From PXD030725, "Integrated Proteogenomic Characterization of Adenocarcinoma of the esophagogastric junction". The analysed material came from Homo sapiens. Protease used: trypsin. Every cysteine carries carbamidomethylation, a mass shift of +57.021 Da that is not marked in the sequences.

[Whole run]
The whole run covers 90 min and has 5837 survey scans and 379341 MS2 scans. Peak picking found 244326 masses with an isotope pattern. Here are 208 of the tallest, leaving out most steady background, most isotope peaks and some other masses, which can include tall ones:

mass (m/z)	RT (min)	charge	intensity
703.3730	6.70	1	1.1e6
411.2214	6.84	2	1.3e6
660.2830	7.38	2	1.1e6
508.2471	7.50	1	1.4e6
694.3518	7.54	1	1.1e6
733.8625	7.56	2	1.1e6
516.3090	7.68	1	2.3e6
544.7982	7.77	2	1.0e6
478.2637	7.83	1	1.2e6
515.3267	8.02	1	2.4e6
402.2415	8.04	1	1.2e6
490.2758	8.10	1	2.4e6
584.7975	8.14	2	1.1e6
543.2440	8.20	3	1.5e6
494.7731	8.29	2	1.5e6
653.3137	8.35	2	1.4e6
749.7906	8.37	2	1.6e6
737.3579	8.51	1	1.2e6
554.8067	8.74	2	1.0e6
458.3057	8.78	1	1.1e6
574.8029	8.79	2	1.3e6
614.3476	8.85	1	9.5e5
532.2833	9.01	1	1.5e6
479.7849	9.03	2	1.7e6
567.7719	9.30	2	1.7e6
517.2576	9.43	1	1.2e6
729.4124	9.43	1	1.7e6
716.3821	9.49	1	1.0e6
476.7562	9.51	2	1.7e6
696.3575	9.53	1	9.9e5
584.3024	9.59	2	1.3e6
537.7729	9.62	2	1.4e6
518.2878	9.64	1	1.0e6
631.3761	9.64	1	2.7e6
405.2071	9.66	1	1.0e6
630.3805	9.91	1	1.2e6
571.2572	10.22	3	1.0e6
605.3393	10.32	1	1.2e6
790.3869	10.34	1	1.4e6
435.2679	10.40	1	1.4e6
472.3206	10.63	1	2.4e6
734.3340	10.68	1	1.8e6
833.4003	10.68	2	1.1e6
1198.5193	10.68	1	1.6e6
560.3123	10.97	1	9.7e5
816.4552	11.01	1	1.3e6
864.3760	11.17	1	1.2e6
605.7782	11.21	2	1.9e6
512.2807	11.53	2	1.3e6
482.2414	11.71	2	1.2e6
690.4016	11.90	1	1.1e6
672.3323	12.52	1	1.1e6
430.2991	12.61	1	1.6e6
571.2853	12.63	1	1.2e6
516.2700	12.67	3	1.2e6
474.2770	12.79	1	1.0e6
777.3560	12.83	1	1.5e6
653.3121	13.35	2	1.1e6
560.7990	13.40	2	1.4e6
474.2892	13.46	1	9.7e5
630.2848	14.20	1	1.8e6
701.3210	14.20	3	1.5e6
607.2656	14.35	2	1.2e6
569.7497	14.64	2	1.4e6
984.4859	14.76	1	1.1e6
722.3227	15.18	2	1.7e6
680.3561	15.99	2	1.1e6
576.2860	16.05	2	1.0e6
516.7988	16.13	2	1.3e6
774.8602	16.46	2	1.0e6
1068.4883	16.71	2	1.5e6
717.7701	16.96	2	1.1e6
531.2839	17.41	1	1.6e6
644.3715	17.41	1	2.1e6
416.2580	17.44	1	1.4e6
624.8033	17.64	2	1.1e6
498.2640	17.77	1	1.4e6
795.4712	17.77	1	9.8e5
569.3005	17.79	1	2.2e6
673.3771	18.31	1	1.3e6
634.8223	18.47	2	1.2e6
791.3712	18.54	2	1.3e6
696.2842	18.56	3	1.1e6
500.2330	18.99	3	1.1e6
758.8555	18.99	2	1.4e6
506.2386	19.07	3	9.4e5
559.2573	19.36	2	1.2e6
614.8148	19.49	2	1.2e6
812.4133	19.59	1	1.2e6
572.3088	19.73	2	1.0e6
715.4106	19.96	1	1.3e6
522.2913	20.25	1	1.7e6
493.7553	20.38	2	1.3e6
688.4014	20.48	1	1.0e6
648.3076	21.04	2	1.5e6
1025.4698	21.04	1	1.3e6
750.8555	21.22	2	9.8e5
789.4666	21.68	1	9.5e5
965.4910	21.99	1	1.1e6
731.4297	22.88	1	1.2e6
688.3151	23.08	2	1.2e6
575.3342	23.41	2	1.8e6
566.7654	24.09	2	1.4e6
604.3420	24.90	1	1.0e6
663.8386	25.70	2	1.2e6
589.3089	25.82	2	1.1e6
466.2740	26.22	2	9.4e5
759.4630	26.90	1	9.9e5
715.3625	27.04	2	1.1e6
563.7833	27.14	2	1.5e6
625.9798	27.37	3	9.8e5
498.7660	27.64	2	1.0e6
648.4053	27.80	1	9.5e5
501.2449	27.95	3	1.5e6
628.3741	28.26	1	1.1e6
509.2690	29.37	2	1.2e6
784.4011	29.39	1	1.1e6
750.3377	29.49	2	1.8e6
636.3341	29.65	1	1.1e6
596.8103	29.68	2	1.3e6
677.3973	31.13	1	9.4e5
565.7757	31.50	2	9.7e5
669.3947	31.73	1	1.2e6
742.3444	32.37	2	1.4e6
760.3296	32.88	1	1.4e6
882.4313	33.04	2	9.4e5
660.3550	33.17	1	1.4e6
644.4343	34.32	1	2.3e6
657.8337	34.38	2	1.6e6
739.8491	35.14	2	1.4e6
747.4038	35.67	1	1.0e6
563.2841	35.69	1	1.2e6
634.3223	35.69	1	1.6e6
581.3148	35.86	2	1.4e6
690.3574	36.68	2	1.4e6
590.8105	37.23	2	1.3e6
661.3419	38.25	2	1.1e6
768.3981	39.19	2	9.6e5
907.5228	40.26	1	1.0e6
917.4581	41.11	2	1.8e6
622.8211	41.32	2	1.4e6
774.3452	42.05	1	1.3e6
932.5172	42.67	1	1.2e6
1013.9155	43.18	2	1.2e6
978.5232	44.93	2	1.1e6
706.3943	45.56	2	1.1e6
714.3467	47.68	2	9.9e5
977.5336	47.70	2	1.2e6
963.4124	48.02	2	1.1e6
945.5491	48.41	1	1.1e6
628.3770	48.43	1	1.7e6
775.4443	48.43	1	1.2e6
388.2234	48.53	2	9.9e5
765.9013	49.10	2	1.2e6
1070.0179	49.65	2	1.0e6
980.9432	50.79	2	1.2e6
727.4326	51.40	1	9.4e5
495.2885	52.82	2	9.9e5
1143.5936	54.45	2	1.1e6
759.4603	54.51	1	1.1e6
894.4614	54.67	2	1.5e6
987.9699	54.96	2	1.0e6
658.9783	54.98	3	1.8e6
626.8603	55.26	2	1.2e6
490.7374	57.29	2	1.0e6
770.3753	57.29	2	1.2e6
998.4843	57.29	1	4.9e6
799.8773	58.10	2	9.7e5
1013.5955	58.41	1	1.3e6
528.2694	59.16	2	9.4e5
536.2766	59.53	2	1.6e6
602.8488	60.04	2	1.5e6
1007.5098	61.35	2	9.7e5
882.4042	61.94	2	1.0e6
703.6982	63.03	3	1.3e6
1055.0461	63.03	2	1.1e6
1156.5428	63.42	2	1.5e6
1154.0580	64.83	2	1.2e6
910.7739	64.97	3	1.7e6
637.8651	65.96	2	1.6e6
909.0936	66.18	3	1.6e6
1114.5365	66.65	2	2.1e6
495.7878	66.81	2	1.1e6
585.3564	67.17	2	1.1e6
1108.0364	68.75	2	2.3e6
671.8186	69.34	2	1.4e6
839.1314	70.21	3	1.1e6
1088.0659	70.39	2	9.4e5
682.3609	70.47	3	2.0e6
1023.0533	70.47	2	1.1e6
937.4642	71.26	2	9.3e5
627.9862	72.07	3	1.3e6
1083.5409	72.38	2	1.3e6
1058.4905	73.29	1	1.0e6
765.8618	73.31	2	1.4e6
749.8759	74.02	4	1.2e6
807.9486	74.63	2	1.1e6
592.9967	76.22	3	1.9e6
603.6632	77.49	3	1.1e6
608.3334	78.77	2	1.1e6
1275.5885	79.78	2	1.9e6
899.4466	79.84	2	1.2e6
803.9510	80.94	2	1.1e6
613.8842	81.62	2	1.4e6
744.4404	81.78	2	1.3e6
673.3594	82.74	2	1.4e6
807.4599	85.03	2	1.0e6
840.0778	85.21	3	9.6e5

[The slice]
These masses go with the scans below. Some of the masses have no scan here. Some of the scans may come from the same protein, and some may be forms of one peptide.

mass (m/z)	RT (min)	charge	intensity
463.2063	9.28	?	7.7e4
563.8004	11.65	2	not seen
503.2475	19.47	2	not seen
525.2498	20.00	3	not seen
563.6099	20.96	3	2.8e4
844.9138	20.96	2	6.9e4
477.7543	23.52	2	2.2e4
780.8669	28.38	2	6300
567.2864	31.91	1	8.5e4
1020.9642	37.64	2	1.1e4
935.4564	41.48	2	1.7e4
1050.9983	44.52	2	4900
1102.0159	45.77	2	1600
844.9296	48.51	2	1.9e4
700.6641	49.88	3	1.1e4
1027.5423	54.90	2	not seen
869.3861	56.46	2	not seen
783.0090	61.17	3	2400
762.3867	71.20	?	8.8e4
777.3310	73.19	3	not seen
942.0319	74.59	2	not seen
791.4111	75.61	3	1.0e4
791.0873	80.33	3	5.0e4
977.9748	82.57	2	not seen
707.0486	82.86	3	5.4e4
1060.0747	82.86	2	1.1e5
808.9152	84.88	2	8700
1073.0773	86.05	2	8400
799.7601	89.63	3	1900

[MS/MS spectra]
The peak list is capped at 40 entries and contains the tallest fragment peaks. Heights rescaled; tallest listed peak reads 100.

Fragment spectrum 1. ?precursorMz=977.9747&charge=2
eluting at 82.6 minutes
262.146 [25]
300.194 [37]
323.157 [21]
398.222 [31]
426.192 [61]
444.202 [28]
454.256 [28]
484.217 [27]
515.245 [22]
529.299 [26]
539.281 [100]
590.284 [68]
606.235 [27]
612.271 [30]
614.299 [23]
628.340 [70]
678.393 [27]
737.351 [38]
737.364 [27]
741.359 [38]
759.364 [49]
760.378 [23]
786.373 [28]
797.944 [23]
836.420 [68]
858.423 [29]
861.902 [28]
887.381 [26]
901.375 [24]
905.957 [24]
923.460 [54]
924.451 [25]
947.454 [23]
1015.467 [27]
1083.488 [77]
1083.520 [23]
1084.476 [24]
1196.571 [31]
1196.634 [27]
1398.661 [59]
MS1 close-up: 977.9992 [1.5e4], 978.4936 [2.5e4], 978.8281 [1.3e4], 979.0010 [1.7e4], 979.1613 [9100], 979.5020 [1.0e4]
Best hit: DVQTLAMLCSVFEAQSR (0.99)
Matched peaks: 262.146 -> y2; 590.284 -> y5; 737.364 -> y6; 836.420 -> y7; 923.460 -> y8; 1083.488 -> y9; 1196.571 -> y10; 1398.661 -> y12; 444.202 -> b4; 628.340 -> b6; 759.364 -> b7; 861.902 -> y15-H2O++; 426.192 -> b4-H2O; 539.281 -> b5-H2O; 741.359 -> b7-H2O; 1015.467 -> b9-NH3

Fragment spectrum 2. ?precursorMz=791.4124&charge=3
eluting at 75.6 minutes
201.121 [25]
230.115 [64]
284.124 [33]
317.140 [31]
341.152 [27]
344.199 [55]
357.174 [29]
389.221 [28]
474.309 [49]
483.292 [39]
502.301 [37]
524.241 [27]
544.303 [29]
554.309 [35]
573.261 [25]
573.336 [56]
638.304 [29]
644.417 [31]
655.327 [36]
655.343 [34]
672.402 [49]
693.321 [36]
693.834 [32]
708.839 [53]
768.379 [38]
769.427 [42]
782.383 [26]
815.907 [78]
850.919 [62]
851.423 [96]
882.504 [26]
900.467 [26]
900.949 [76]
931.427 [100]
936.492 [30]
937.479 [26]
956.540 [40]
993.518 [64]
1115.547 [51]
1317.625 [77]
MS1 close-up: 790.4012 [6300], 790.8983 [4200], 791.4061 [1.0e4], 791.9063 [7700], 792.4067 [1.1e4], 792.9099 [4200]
Best hit: FGLALAVAGGVVN[Deamidated]SALYNVDAGHR (0.80)
Matched peaks: 768.379 -> y7; 931.427 -> y8; 1115.547 -> y10; 1317.625 -> y12; 708.839 -> y13++; 850.919 -> y17++; 900.467 -> y18++; 389.221 -> b4; 502.301 -> b5; 573.336 -> b6; 672.402 -> b7; 956.540 -> b11; 851.423 -> y17++ M+1

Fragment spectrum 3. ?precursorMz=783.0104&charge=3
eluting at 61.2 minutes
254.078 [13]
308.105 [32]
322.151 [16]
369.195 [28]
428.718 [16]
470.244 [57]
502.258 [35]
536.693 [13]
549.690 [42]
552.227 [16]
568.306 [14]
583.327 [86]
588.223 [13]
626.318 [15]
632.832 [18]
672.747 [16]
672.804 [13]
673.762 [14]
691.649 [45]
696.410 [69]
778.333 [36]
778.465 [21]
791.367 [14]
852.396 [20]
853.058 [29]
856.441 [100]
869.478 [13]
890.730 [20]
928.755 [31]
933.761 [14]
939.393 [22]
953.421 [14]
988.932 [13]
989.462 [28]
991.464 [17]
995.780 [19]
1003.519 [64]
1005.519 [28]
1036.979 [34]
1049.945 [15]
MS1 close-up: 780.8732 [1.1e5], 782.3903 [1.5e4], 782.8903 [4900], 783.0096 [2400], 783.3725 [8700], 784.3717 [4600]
Best hit: CNPAHADGDCFVFCILTHGR (0.90)
Matched peaks: 369.195 -> y3; 470.244 -> y4; 583.327 -> y5; 696.410 -> y6; 856.441 -> y7; 428.718 -> y7++; 1003.519 -> y8; 502.258 -> y8++; 791.367 -> y13++; 1036.979 -> y18++; 691.649 -> y18+++; 549.690 -> b10++; 672.747 -> b12++; 939.393 -> b16++; 1049.945 -> b18-NH3++; 308.105 -> int CF

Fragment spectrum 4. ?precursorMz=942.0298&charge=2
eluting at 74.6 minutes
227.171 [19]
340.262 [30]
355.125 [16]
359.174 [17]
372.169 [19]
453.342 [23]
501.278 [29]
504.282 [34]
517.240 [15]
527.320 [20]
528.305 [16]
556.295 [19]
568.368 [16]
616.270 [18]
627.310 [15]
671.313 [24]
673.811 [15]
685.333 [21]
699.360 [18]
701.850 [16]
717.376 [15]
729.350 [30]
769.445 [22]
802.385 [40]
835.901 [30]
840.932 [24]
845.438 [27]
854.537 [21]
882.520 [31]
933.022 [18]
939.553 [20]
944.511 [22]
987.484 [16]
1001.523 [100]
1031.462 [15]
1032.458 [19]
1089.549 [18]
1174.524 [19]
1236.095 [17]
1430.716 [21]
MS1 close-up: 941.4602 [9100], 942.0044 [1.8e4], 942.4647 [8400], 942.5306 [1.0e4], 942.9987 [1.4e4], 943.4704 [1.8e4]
Best hit: LLIIDSNLGVQDVENLK (0.99)
Matched peaks: 717.376 -> y6; 845.438 -> y7; 944.511 -> y8; 1001.523 -> y9; 1430.716 -> y13; 227.171 -> b2; 340.262 -> b3; 453.342 -> b4; 568.368 -> b5; 769.445 -> b7; 882.520 -> b8; 939.553 -> b9; 699.360 -> y6-H2O; 854.537 -> a8; 933.022 -> prec-H2O++

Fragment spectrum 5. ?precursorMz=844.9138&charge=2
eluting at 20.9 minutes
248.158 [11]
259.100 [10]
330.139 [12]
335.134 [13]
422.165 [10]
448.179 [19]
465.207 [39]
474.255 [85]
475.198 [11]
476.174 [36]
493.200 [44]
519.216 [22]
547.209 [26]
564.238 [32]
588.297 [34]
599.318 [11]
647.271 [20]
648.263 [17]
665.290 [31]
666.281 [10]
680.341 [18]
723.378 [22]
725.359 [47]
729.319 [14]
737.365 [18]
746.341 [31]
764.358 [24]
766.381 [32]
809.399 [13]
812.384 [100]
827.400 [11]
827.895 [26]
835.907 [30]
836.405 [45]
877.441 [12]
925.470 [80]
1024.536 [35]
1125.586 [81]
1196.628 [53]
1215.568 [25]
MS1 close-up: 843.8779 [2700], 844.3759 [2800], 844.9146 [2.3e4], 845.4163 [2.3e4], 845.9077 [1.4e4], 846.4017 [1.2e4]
Best hit: ASGNYATVISHNPETK (0.99)
Matched peaks: 248.158 -> y2; 474.255 -> y4; 588.297 -> y5; 725.359 -> y6; 812.384 -> y7; 925.470 -> y8; 1024.536 -> y9; 1125.586 -> y10; 1196.628 -> y11; 680.341 -> y12++; 737.365 -> y13++; 809.399 -> y15++; 330.139 -> b4; 493.200 -> b5; 564.238 -> b6; 665.290 -> b7; 764.358 -> b8; 877.441 -> b9; 1215.568 -> b12; 475.198 -> b5-H2O; 476.174 -> b5-NH3; 547.209 -> b6-NH3; 647.271 -> b7-H2O; 648.263 -> b7-NH3; 746.341 -> b8-H2O; 465.207 -> a5; 835.907 -> prec-H2O++; 836.405 -> prec-NH3++; 335.134 -> int GNY; 422.165 -> int SGNY

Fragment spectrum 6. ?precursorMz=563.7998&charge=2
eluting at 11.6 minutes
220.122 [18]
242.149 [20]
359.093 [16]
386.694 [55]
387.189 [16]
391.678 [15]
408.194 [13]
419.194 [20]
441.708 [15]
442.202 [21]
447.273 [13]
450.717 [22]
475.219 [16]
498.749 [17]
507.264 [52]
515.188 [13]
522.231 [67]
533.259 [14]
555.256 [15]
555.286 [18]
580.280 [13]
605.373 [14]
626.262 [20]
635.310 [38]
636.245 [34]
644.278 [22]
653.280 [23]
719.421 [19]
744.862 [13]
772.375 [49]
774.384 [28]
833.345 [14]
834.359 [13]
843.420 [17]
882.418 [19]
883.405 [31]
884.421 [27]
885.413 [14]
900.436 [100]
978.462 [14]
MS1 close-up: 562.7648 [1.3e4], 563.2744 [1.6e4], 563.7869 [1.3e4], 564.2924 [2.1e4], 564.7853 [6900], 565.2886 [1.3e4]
Best hit: LLQHLNCTK (0.99)
Matched peaks: 408.194 -> y3; 522.231 -> y4; 635.310 -> y5; 772.375 -> y6; 386.694 -> y6++; 900.436 -> y7; 450.717 -> y7++; 507.264 -> y8++; 605.373 -> b5; 719.421 -> b6; 882.418 -> y7-H2O; 883.405 -> y7-NH3; 441.708 -> y7-H2O++; 442.202 -> y7-NH3++; 498.749 -> y8-NH3++; 555.286 -> prec-NH3++; 242.149 -> int LQ

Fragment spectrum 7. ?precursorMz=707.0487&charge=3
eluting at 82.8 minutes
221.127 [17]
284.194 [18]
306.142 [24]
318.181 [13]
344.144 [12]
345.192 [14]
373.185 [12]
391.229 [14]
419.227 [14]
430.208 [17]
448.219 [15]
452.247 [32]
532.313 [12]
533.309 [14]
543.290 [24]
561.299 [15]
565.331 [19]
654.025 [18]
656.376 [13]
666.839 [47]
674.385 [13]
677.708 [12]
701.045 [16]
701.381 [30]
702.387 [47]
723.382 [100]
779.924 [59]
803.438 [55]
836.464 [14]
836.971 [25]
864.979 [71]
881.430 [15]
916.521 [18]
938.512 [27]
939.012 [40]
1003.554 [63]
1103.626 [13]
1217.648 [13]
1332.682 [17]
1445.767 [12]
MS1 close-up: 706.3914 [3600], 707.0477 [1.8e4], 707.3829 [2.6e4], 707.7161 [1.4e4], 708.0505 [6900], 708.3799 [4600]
Best hit: AATFGLILDDVSLTHLTFGK (0.99)
Matched peaks: 452.247 -> y4; 565.331 -> y5; 702.387 -> y6; 803.438 -> y7; 916.521 -> y8; 1003.554 -> y9; 1217.648 -> y11; 1332.682 -> y12; 666.839 -> y12++; 1445.767 -> y13; 723.382 -> y13++; 779.924 -> y14++; 836.464 -> y15++; 864.979 -> y16++; 938.512 -> y17++; 448.219 -> b5; 561.299 -> b6; 674.385 -> b7; 373.185 -> b4-H2O; 430.208 -> b5-H2O; 543.290 -> b6-H2O; 656.376 -> b7-H2O; 533.309 -> a6; 701.045 -> prec-H2O+++; 701.381 -> prec-NH3+++; 284.194 -> int GLI; 306.142 -> int TFG; 318.181 -> int FGL; 344.144 -> int LDD; 419.227 -> int TFGL; 836.971 -> y15++ M+1; 939.012 -> y17++ M+1

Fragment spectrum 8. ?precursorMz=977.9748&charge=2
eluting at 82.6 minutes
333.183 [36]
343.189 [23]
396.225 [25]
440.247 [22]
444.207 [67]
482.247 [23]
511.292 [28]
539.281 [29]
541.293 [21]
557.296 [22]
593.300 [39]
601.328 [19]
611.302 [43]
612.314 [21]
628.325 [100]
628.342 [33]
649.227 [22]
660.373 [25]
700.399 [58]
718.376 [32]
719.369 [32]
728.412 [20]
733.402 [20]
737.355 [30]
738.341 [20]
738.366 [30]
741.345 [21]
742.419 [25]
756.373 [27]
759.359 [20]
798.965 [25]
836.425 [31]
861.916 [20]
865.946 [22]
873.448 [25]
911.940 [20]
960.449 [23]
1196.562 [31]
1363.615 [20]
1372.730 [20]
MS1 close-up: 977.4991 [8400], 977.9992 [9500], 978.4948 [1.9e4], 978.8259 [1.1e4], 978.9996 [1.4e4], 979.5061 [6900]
The same precursor as scan 1 and at about the same time. The peaks in common include scan 1's b4, b6, b7, y6, y7 and y10.
Best hit: DVQTLAMLCSVFEAQSR (0.65)
Matched peaks: 737.355 -> y6; 836.425 -> y7; 1196.562 -> y10; 756.373 -> y13++; 444.207 -> b4; 557.296 -> b5; 628.325 -> b6; 759.359 -> b7; 861.916 -> y15-H2O++; 911.940 -> y16-NH3++; 539.281 -> b5-H2O; 611.302 -> b6-NH3

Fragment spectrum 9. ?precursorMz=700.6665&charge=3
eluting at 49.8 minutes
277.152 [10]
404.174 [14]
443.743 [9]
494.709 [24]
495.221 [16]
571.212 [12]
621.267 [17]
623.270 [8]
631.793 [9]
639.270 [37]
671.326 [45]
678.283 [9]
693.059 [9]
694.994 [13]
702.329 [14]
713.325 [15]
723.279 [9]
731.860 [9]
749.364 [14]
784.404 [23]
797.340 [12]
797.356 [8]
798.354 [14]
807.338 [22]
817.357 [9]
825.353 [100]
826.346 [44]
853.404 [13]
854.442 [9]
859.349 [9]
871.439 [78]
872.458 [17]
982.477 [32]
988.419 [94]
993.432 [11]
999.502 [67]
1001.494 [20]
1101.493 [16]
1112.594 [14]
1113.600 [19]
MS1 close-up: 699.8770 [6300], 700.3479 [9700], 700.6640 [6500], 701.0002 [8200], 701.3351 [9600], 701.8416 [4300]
Best hit: HVEEGSWYIQSLCNHLK (0.99)
Matched peaks: 671.326 -> y5; 784.404 -> y6; 871.439 -> y7; 999.502 -> y8; 1112.594 -> y9; 495.221 -> b4; 639.270 -> b6; 825.353 -> b7; 988.419 -> b8; 494.709 -> b8++; 1101.493 -> b9; 982.477 -> y8-NH3; 621.267 -> b6-H2O; 807.338 -> b7-H2O; 404.174 -> b7-H2O++; 797.356 -> a7; 694.994 -> prec-NH3+++; 277.152 -> int YI; 1113.600 -> y9 M+1

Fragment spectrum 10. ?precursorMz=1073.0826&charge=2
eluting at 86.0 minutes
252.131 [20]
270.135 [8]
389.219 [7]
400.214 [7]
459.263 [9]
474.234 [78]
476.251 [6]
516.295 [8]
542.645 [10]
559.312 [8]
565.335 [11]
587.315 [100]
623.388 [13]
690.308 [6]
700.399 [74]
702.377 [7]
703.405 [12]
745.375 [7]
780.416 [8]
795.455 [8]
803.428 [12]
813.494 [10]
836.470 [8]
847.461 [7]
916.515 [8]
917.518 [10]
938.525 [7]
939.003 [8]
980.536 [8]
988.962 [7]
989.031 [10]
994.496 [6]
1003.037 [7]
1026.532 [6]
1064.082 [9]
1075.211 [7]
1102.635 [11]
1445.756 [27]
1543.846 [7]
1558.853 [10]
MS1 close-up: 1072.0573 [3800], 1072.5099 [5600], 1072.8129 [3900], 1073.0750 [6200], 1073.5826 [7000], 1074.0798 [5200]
Compared with scan 7, the neutral mass is about 26.03 Da heavier. The peaks in common include that scan's y5, y7, y8, y13, y15++ and y17++. Moved by the same mass: that scan's b5 to 474.234, b6 to 587.315, b7 to 700.399.
Best hit: [Delta:H(2)C(2)]-AATFGLILDDVSLTHLTFGK (0.90)
Matched peaks: 565.335 -> y5; 803.428 -> y7; 916.515 -> y8; 1102.635 -> y10; 1445.756 -> y13; 1558.853 -> y14; 836.470 -> y15++; 938.525 -> y17++; 989.031 -> y18++; 474.234 -> b5; 587.315 -> b6; 700.399 -> b7; 813.494 -> b8; 847.461 -> b16++; 980.536 -> y18-NH3++; 252.131 -> b3-H2O; 1064.082 -> prec-H2O++

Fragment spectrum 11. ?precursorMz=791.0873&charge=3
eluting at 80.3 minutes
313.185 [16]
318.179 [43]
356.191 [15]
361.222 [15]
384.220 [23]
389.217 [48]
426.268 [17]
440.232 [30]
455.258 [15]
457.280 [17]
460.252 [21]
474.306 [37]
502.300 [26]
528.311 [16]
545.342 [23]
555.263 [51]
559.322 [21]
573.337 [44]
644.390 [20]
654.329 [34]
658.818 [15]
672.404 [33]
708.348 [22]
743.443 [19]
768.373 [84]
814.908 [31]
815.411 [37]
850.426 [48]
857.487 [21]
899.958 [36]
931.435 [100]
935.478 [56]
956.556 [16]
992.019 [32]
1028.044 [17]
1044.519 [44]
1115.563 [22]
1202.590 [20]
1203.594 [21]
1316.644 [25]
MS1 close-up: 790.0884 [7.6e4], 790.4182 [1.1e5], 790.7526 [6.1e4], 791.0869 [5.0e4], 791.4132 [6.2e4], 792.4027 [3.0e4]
Best hit: FGLALAVAGGVVNSALYNVDAGHR (0.99)
Matched peaks: 440.232 -> y4; 555.263 -> y5; 654.329 -> y6; 768.373 -> y7; 931.435 -> y8; 1044.519 -> y9; 1115.563 -> y10; 1202.590 -> y11; 1316.644 -> y12; 658.818 -> y12++; 708.348 -> y13++; 814.908 -> y16++; 850.426 -> y17++; 899.958 -> y18++; 935.478 -> y19++; 992.019 -> y20++; 318.179 -> b3; 389.217 -> b4; 502.300 -> b5; 573.337 -> b6; 672.404 -> b7; 743.443 -> b8; 857.487 -> b10; 956.556 -> b11; 361.222 -> a4; 474.306 -> a5; 545.342 -> a6; 313.185 -> int VVN; 815.411 -> y16++ M+1; 1203.594 -> y11 M+1

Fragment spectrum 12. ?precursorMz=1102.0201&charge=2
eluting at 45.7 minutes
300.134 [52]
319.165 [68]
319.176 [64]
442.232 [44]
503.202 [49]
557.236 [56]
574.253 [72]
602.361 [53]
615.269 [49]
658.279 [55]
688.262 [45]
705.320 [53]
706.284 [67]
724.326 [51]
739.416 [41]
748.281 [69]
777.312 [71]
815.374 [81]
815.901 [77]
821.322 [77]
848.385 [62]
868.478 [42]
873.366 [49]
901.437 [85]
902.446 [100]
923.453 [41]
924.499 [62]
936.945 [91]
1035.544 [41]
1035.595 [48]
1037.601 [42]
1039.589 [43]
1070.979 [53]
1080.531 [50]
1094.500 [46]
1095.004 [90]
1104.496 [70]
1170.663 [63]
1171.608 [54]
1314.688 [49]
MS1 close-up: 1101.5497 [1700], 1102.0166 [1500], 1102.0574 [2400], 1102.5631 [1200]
Best hit: DSQATAMSVDCLGQHAVLSGR (0.90)
Matched peaks: 319.176 -> y3; 602.361 -> y6; 739.416 -> y7; 924.499 -> y9; 1037.601 -> y10; 901.437 -> y17++; 936.945 -> y18++; 503.202 -> b5; 574.253 -> b6; 688.262 -> b7-NH3; 873.366 -> b9-H2O

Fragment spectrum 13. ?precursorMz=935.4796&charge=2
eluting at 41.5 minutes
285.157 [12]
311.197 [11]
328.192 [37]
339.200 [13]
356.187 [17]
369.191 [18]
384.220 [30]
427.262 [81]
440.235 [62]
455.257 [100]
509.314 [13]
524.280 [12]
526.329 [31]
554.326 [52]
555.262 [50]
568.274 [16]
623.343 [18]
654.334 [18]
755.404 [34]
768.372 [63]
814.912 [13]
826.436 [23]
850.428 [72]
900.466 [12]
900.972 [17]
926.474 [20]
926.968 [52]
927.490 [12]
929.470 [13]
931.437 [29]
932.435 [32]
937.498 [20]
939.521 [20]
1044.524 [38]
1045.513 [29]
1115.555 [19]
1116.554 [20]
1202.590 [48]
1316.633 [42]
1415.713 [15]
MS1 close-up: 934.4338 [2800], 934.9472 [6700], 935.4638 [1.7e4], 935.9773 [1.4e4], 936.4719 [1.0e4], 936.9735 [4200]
Compared with scan 11, the neutral mass is about 501.30 Da lighter. Shared peaks include scan 11's y7, y8, y9, y10, y11, y12, y16++ and y17++. Shifted by that mass: that scan's b10 to 356.187 (b5 here), b11 to 455.257 (b6 here).
Best hit: AVAGGVVNSALYNVDAGHR (0.99)
Matched peaks: 440.235 -> y4; 555.262 -> y5; 654.334 -> y6; 768.372 -> y7; 931.437 -> y8; 1044.524 -> y9; 1115.555 -> y10; 1202.590 -> y11; 1316.633 -> y12; 1415.713 -> y13; 814.912 -> y16++; 850.428 -> y17++; 356.187 -> b5; 455.257 -> b6; 554.326 -> b7; 755.404 -> b9; 826.436 -> b10; 939.521 -> b11; 427.262 -> a6; 926.474 -> prec-H2O++; 926.968 -> prec-NH3++; 285.157 -> int VAGG; 932.435 -> y8 M+1; 1116.554 -> y10 M+1

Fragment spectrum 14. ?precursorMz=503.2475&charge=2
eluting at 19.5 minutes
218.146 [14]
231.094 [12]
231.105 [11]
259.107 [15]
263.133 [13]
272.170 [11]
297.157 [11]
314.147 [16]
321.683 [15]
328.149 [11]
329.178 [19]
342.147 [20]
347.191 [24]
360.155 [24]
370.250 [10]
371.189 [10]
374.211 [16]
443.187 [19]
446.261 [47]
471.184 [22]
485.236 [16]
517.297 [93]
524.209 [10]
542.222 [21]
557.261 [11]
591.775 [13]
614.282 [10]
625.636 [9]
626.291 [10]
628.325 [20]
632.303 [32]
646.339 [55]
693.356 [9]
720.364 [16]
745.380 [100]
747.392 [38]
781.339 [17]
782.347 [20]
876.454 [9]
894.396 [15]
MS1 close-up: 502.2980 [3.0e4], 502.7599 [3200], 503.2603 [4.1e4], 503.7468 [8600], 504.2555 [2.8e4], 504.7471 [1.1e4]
Best hit: [Glu->pyro-Glu]-EFTEAVEAK (0.75)
Matched peaks: 218.146 -> y2; 347.191 -> y3; 446.261 -> y4; 517.297 -> y5; 646.339 -> y6; 747.392 -> y7; 259.107 -> b2; 360.155 -> b3; 329.178 -> y3-H2O; 628.325 -> y6-H2O; 876.454 -> y8-H2O; 342.147 -> b3-H2O; 471.184 -> b4-H2O; 542.222 -> b5-H2O; 371.189 -> int AVEA

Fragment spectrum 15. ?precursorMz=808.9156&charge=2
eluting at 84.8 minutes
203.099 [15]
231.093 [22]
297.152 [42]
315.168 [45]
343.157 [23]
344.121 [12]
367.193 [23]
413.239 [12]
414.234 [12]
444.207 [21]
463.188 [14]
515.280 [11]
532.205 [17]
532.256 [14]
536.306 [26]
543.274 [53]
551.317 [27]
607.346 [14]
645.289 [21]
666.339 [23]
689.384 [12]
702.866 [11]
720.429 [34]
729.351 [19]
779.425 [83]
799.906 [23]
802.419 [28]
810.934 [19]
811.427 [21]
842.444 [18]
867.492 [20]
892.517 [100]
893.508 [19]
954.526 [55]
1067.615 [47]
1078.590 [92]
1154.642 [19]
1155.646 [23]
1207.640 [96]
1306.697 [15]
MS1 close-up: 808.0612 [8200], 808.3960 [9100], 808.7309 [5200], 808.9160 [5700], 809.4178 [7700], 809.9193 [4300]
Best hit: TEMTSLSFLAFLEK (0.99)
Matched peaks: 536.306 -> y4; 607.346 -> y5; 720.429 -> y6; 867.492 -> y7; 954.526 -> y8; 1067.615 -> y9; 1154.642 -> y10; 231.093 -> b2; 463.188 -> b4; 344.121 -> b3-H2O; 532.205 -> b5-H2O; 645.289 -> b6-H2O; 203.099 -> a2; 799.906 -> prec-H2O++; 1155.646 -> y10 M+1

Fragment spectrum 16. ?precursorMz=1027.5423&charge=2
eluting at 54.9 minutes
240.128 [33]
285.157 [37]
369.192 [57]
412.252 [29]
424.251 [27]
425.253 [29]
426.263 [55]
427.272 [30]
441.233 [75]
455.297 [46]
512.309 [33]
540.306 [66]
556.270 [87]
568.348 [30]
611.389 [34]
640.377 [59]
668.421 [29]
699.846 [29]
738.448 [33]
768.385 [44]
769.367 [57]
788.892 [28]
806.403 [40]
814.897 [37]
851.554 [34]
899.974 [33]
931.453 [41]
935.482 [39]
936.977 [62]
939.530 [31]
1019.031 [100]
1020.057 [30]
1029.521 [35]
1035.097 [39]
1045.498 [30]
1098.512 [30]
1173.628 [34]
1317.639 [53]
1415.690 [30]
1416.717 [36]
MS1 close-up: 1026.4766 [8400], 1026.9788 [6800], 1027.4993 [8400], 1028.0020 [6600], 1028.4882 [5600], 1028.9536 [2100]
Relative to scan 13, the neutral mass is about 184.13 Da heavier. Recurring here: scan 13's y7, y8, y13 and y16++. Shifted by that mass: that scan's b5 to 540.306 (b7 here), b7 to 738.448 (b9 here), b9 to 939.530 (b11 here).
Best hit: ALAVAGGVVNSALYNVDAGHR (0.98)
Matched peaks: 369.192 -> y3; 768.385 -> y7; 931.453 -> y8; 1415.690 -> y13; 814.897 -> y16++; 899.974 -> y18++; 935.482 -> y19++; 426.263 -> b5; 540.306 -> b7; 738.448 -> b9; 939.530 -> b11; 1098.512 -> y10-NH3; 699.846 -> y13-NH3++; 806.403 -> y16-NH3++; 1019.031 -> prec-NH3++; 285.157 -> int VAGG

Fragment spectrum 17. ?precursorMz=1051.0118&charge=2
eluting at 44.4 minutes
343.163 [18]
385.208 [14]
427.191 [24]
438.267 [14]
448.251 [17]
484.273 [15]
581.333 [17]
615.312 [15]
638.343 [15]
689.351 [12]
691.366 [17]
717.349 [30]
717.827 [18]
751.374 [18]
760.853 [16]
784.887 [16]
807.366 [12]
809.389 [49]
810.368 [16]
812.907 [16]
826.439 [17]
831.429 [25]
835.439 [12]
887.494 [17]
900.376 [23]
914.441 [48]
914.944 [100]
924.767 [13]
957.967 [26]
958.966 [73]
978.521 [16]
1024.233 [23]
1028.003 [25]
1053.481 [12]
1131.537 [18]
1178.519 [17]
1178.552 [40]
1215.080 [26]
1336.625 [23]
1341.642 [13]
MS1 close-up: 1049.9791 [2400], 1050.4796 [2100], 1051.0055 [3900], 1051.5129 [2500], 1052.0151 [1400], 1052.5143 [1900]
Best hit: VSSPLPSPSAMTDAANSQAAAK (0.90)
Matched peaks: 689.351 -> y7; 831.429 -> y9; 1178.552 -> y12; 1336.625 -> y14; 717.349 -> y15++; 760.853 -> y16++; 809.389 -> y17++; 914.441 -> y19++; 957.967 -> y20++; 484.273 -> b5; 581.333 -> b6; 1341.642 -> b14; 343.163 -> int SPSA; 385.208 -> int SSPL; 914.944 -> y19++ M+1

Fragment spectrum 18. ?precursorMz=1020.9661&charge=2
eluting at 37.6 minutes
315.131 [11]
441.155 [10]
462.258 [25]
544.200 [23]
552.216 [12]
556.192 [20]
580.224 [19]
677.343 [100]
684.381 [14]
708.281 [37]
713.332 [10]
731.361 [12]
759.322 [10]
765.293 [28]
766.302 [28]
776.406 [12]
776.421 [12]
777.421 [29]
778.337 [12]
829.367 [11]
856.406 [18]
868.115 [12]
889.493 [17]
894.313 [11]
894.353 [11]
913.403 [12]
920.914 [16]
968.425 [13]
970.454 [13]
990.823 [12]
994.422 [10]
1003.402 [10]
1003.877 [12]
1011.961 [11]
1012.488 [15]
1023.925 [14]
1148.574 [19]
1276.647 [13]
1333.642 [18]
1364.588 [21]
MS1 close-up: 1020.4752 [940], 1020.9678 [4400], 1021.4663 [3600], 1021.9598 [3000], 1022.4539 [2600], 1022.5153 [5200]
Best hit: EAESYQGEEELVSQTDVK (0.99)
Matched peaks: 462.258 -> y4; 677.343 -> y6; 776.421 -> y7; 889.493 -> y8; 1276.647 -> y11; 1333.642 -> y12; 731.361 -> y13++; 856.406 -> y15++; 920.914 -> y16++; 580.224 -> b5; 708.281 -> b6; 765.293 -> b7; 894.353 -> b8; 1364.588 -> b12; 1011.961 -> prec-H2O++; 315.131 -> int QGE; 766.302 -> b7 M+1

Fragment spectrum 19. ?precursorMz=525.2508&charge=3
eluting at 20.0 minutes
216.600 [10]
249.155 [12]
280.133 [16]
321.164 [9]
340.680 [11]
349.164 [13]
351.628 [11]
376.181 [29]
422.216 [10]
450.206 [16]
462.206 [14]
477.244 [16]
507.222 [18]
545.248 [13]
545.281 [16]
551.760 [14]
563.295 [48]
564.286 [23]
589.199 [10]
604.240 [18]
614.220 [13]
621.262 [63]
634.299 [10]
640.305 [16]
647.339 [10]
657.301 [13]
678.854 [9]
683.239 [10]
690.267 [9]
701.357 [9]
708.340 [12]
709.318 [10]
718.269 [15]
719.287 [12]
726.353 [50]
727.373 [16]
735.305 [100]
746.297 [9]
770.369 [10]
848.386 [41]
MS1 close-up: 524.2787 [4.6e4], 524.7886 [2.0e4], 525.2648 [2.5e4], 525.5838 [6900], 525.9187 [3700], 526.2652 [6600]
Best hit: PNHTIYINNMNDK (0.99)
Matched peaks: 376.181 -> y3; 507.222 -> y4; 621.262 -> y5; 735.305 -> y6; 848.386 -> y7; 349.164 -> b3; 450.206 -> b4; 563.295 -> b5; 726.353 -> b6; 477.244 -> b8++; 604.240 -> y5-NH3; 216.600 -> b4-H2O++; 545.281 -> b5-H2O; 708.340 -> b6-H2O; 709.318 -> b6-NH3; 321.164 -> a3

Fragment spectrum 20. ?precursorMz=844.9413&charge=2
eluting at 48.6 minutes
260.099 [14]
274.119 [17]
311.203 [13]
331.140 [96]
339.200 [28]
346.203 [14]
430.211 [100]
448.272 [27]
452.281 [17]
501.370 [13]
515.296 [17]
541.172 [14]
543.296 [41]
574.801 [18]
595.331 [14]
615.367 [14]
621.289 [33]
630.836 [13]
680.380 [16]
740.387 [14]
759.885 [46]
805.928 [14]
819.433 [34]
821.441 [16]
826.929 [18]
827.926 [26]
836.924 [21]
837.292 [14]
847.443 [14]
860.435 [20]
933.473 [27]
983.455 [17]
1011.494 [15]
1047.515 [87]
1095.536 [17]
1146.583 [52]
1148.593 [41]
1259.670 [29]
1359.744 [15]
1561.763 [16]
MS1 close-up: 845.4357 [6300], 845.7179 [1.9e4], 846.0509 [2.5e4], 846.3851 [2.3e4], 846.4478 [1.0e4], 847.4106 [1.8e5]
Best hit: GLCVIVNNHSFTSLK (0.99)
Matched peaks: 448.272 -> y4; 595.331 -> y5; 819.433 -> y7; 933.473 -> y8; 1047.515 -> y9; 1146.583 -> y10; 1259.670 -> y11; 759.885 -> y13++; 331.140 -> b3; 430.211 -> b4; 543.296 -> b5; 515.296 -> a5; 274.119 -> int LC

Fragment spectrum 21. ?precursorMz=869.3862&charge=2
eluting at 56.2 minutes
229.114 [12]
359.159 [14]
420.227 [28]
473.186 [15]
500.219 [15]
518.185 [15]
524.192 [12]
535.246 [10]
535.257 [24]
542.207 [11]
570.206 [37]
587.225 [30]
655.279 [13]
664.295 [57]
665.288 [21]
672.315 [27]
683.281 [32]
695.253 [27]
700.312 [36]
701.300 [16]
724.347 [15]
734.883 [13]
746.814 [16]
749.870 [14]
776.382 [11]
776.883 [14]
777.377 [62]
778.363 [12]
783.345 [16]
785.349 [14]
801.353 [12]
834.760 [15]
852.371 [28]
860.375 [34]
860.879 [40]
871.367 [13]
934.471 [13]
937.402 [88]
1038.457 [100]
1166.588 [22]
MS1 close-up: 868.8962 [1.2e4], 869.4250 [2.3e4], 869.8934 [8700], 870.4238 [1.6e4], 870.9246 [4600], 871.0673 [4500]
Best hit: IDEDNLTCLEDLCK (0.99)
Matched peaks: 420.227 -> y3; 535.257 -> y4; 664.295 -> y5; 777.377 -> y6; 937.402 -> y7; 1038.457 -> y8; 229.114 -> b2; 473.186 -> b4; 587.225 -> b5; 700.312 -> b6; 801.353 -> b7; 746.814 -> y12-NH3++; 570.206 -> b5-NH3; 683.281 -> b6-NH3; 783.345 -> b7-H2O; 672.315 -> a6; 860.375 -> prec-H2O++; 860.879 -> prec-NH3++

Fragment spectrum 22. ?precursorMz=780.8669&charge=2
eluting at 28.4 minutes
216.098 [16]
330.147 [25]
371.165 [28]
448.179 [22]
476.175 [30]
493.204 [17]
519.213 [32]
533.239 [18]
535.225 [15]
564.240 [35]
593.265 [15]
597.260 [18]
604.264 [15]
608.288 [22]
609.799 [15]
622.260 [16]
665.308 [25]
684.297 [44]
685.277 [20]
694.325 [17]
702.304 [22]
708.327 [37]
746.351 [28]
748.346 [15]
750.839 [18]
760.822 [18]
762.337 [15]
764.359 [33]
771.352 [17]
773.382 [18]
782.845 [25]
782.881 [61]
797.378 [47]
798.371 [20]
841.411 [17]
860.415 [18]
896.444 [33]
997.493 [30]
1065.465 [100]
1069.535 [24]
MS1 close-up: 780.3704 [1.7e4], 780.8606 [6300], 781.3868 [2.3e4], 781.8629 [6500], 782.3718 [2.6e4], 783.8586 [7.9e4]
Relative to scan 5, the neutral mass is about 128.09 Da lighter. Recurring here: scan 5's b4, b5, b6 and b8. Shifted by that mass: scan 5's y6 to 597.260 (y5 here), y7 to 684.297 (y6 here), y8 to 797.378 (y7 here), y9 to 896.444 (y8 here), y10 to 997.493 (y9 here).
Best hit: ASGNYATVISHNPET (0.99)
Matched peaks: 597.260 -> y5; 684.297 -> y6; 797.378 -> y7; 896.444 -> y8; 997.493 -> y9; 216.098 -> b3; 330.147 -> b4; 493.204 -> b5; 564.240 -> b6; 764.359 -> b8; 608.288 -> b12++; 476.175 -> b5-NH3; 746.351 -> b8-H2O; 860.415 -> b9-NH3

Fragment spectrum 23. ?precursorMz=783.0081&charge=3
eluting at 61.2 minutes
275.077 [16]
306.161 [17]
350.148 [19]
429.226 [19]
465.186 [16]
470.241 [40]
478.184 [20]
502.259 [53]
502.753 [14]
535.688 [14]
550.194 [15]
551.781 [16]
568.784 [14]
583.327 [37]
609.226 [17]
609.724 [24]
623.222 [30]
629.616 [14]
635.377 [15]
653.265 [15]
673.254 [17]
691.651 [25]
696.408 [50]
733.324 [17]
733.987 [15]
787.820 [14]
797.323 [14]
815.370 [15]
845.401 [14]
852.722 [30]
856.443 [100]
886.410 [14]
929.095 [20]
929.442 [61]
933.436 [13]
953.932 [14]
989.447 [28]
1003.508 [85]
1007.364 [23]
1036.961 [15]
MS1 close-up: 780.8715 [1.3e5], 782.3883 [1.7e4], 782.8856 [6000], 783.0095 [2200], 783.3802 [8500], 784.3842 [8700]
The same precursor as scan 3 and at about the same time. Recurring here: scan 3's y4, y5, y6, y7, y8, y8++, y18++ and y18+++.
Best hit: CNPAHADGDCFVFCILTHGR (0.90)
Matched peaks: 470.241 -> y4; 583.327 -> y5; 696.408 -> y6; 856.443 -> y7; 1003.508 -> y8; 502.259 -> y8++; 551.781 -> y9++; 1036.961 -> y18++; 691.651 -> y18+++; 275.077 -> b2; 623.222 -> b11++

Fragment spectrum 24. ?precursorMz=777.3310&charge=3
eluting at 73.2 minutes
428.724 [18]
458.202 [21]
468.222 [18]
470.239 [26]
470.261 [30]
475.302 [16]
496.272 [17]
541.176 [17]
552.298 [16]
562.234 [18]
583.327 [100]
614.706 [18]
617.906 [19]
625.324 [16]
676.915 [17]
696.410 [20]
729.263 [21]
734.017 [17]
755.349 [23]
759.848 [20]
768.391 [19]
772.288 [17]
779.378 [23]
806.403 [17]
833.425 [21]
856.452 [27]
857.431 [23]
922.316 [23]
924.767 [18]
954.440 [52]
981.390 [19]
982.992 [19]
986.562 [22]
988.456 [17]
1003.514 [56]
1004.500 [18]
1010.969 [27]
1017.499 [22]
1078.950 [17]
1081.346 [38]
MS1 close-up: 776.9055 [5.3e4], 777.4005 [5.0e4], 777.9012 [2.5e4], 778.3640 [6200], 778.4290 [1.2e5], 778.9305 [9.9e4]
Best hit: CN[Ammonia-loss]PAHADGDCFVFCILTHGR (0.35)
Matched peaks: 470.239 -> y4; 583.327 -> y5; 696.410 -> y6; 856.452 -> y7; 428.724 -> y7++; 1003.514 -> y8; 625.324 -> y10++; 988.456 -> y17++; 1081.346 -> b10; 541.176 -> b10++; 614.706 -> b11++; 981.390 -> b17++; 729.263 -> b13-NH3++

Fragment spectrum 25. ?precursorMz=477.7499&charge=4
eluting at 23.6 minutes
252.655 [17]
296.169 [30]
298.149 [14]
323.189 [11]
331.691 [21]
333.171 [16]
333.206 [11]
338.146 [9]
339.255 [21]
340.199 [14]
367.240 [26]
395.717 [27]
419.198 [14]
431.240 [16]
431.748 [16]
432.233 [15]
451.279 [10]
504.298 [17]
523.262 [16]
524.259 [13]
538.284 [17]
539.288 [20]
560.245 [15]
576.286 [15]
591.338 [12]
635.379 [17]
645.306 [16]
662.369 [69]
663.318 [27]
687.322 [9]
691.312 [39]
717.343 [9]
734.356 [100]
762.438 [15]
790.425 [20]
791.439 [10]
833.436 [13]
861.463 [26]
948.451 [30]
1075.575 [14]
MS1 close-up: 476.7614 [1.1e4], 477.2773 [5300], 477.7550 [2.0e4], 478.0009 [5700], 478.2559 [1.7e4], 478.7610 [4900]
Best hit: no confident match

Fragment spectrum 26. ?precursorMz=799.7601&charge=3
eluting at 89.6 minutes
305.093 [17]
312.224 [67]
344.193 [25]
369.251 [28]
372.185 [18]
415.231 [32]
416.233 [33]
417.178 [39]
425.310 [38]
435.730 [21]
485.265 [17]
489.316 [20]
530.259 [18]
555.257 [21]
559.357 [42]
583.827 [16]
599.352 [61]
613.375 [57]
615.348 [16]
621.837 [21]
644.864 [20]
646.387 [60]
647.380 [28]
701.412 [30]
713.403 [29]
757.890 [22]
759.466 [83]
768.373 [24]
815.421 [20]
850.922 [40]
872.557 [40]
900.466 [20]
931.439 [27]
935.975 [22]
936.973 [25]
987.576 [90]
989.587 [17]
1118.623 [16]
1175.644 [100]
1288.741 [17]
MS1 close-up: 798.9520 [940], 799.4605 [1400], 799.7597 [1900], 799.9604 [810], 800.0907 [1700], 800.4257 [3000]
Best hit: [Delta:H(2)C(2)]-FGLALAVAGGVVNSALYNVDAGHR (0.40)
Matched peaks: 555.257 -> y5; 768.373 -> y7; 931.439 -> y8; 757.890 -> y14++; 344.193 -> b3; 415.231 -> b4; 599.352 -> b6

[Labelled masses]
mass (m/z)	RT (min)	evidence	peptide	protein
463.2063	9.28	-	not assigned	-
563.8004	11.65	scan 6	LLQHLNCTK	CASP10
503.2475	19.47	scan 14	[Glu->pyro-Glu]-EFTEAVEAK (uncertain)	PHB1, if the peptide is right
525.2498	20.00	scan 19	PNHTIYINNMNDK	SNRPB2
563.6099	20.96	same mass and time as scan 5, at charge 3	ASGNYATVISHNPETK	RPL8
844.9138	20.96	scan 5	ASGNYATVISHNPETK	RPL8
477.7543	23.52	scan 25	not assigned	-
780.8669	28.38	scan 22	ASGNYATVISHNPET	RPL8
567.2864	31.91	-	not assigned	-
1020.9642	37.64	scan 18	EAESYQGEEELVSQTDVK	CASP10
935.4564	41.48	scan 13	AVAGGVVNSALYNVDAGHR	PHB1
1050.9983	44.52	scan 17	VSSPLPSPSAMTDAANSQAAAK	GATAD2B
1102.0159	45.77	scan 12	DSQATAMSVDCLGQHAVLSGR	WDR59
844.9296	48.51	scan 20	GLCVIVNNHSFTSLK	CASP10
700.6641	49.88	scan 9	HVEEGSWYIQSLCNHLK	CASP10
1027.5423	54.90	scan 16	ALAVAGGVVNSALYNVDAGHR	PHB1
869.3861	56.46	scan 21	IDEDNLTCLEDLCK	CASP10
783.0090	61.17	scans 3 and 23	CNPAHADGDCFVFCILTHGR	CASP10
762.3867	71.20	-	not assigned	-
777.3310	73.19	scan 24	CN[Ammonia-loss]PAHADGDCFVFCILTHGR (only a guess)	CASP10, if the peptide is right
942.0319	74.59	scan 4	LLIIDSNLGVQDVENLK	CASP10
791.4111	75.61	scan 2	FGLALAVAGGVVN[Deamidated]SALYNVDAGHR (uncertain)	PHB1, if the peptide is right
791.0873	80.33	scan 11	FGLALAVAGGVVNSALYNVDAGHR	PHB1
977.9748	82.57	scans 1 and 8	DVQTLAMLCSVFEAQSR	WDR59
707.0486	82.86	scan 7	AATFGLILDDVSLTHLTFGK	PHB1
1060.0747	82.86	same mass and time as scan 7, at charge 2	AATFGLILDDVSLTHLTFGK	PHB1
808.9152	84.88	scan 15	TEMTSLSFLAFLEK	CASP10
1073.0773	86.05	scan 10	[Delta:H(2)C(2)]-AATFGLILDDVSLTHLTFGK	PHB1
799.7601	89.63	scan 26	[Delta:H(2)C(2)]-FGLALAVAGGVVNSALYNVDAGHR (only a guess)	PHB1, if the peptide is right

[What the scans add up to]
- Scans 1 and 12: 2 peptides of GATOR2 complex protein WDR59 (WDR59, Q6PJI9). These scans cover residues 16-36 and 741-757 of its 974 residues. Scan 8 may belong here too.
- Scans 3, 4, 6, 9, 15, 18, 20, 21 and 23: 8 peptides of Caspase-10 (CASP10, Q92851). These scans cover residues 24-40, 91-99, 145-158, 162-175, 204-221, 284-298, 341-360 and 451-467 of its 521 residues. Scan 24 may belong here too.
- Scans 5 and 22: 2 peptides of Large ribosomal subunit protein uL2 (RPL8, P62917). These scans cover residues 129-144 of its 257 residues.
- Scans 7, 10, 11, 13 and 16: 4 peptides of Prohibitin 1 (PHB1, P35232). These scans cover residues 12-35 and 158-177 of its 272 residues. Scans 2, 14 and 26 may belong here too.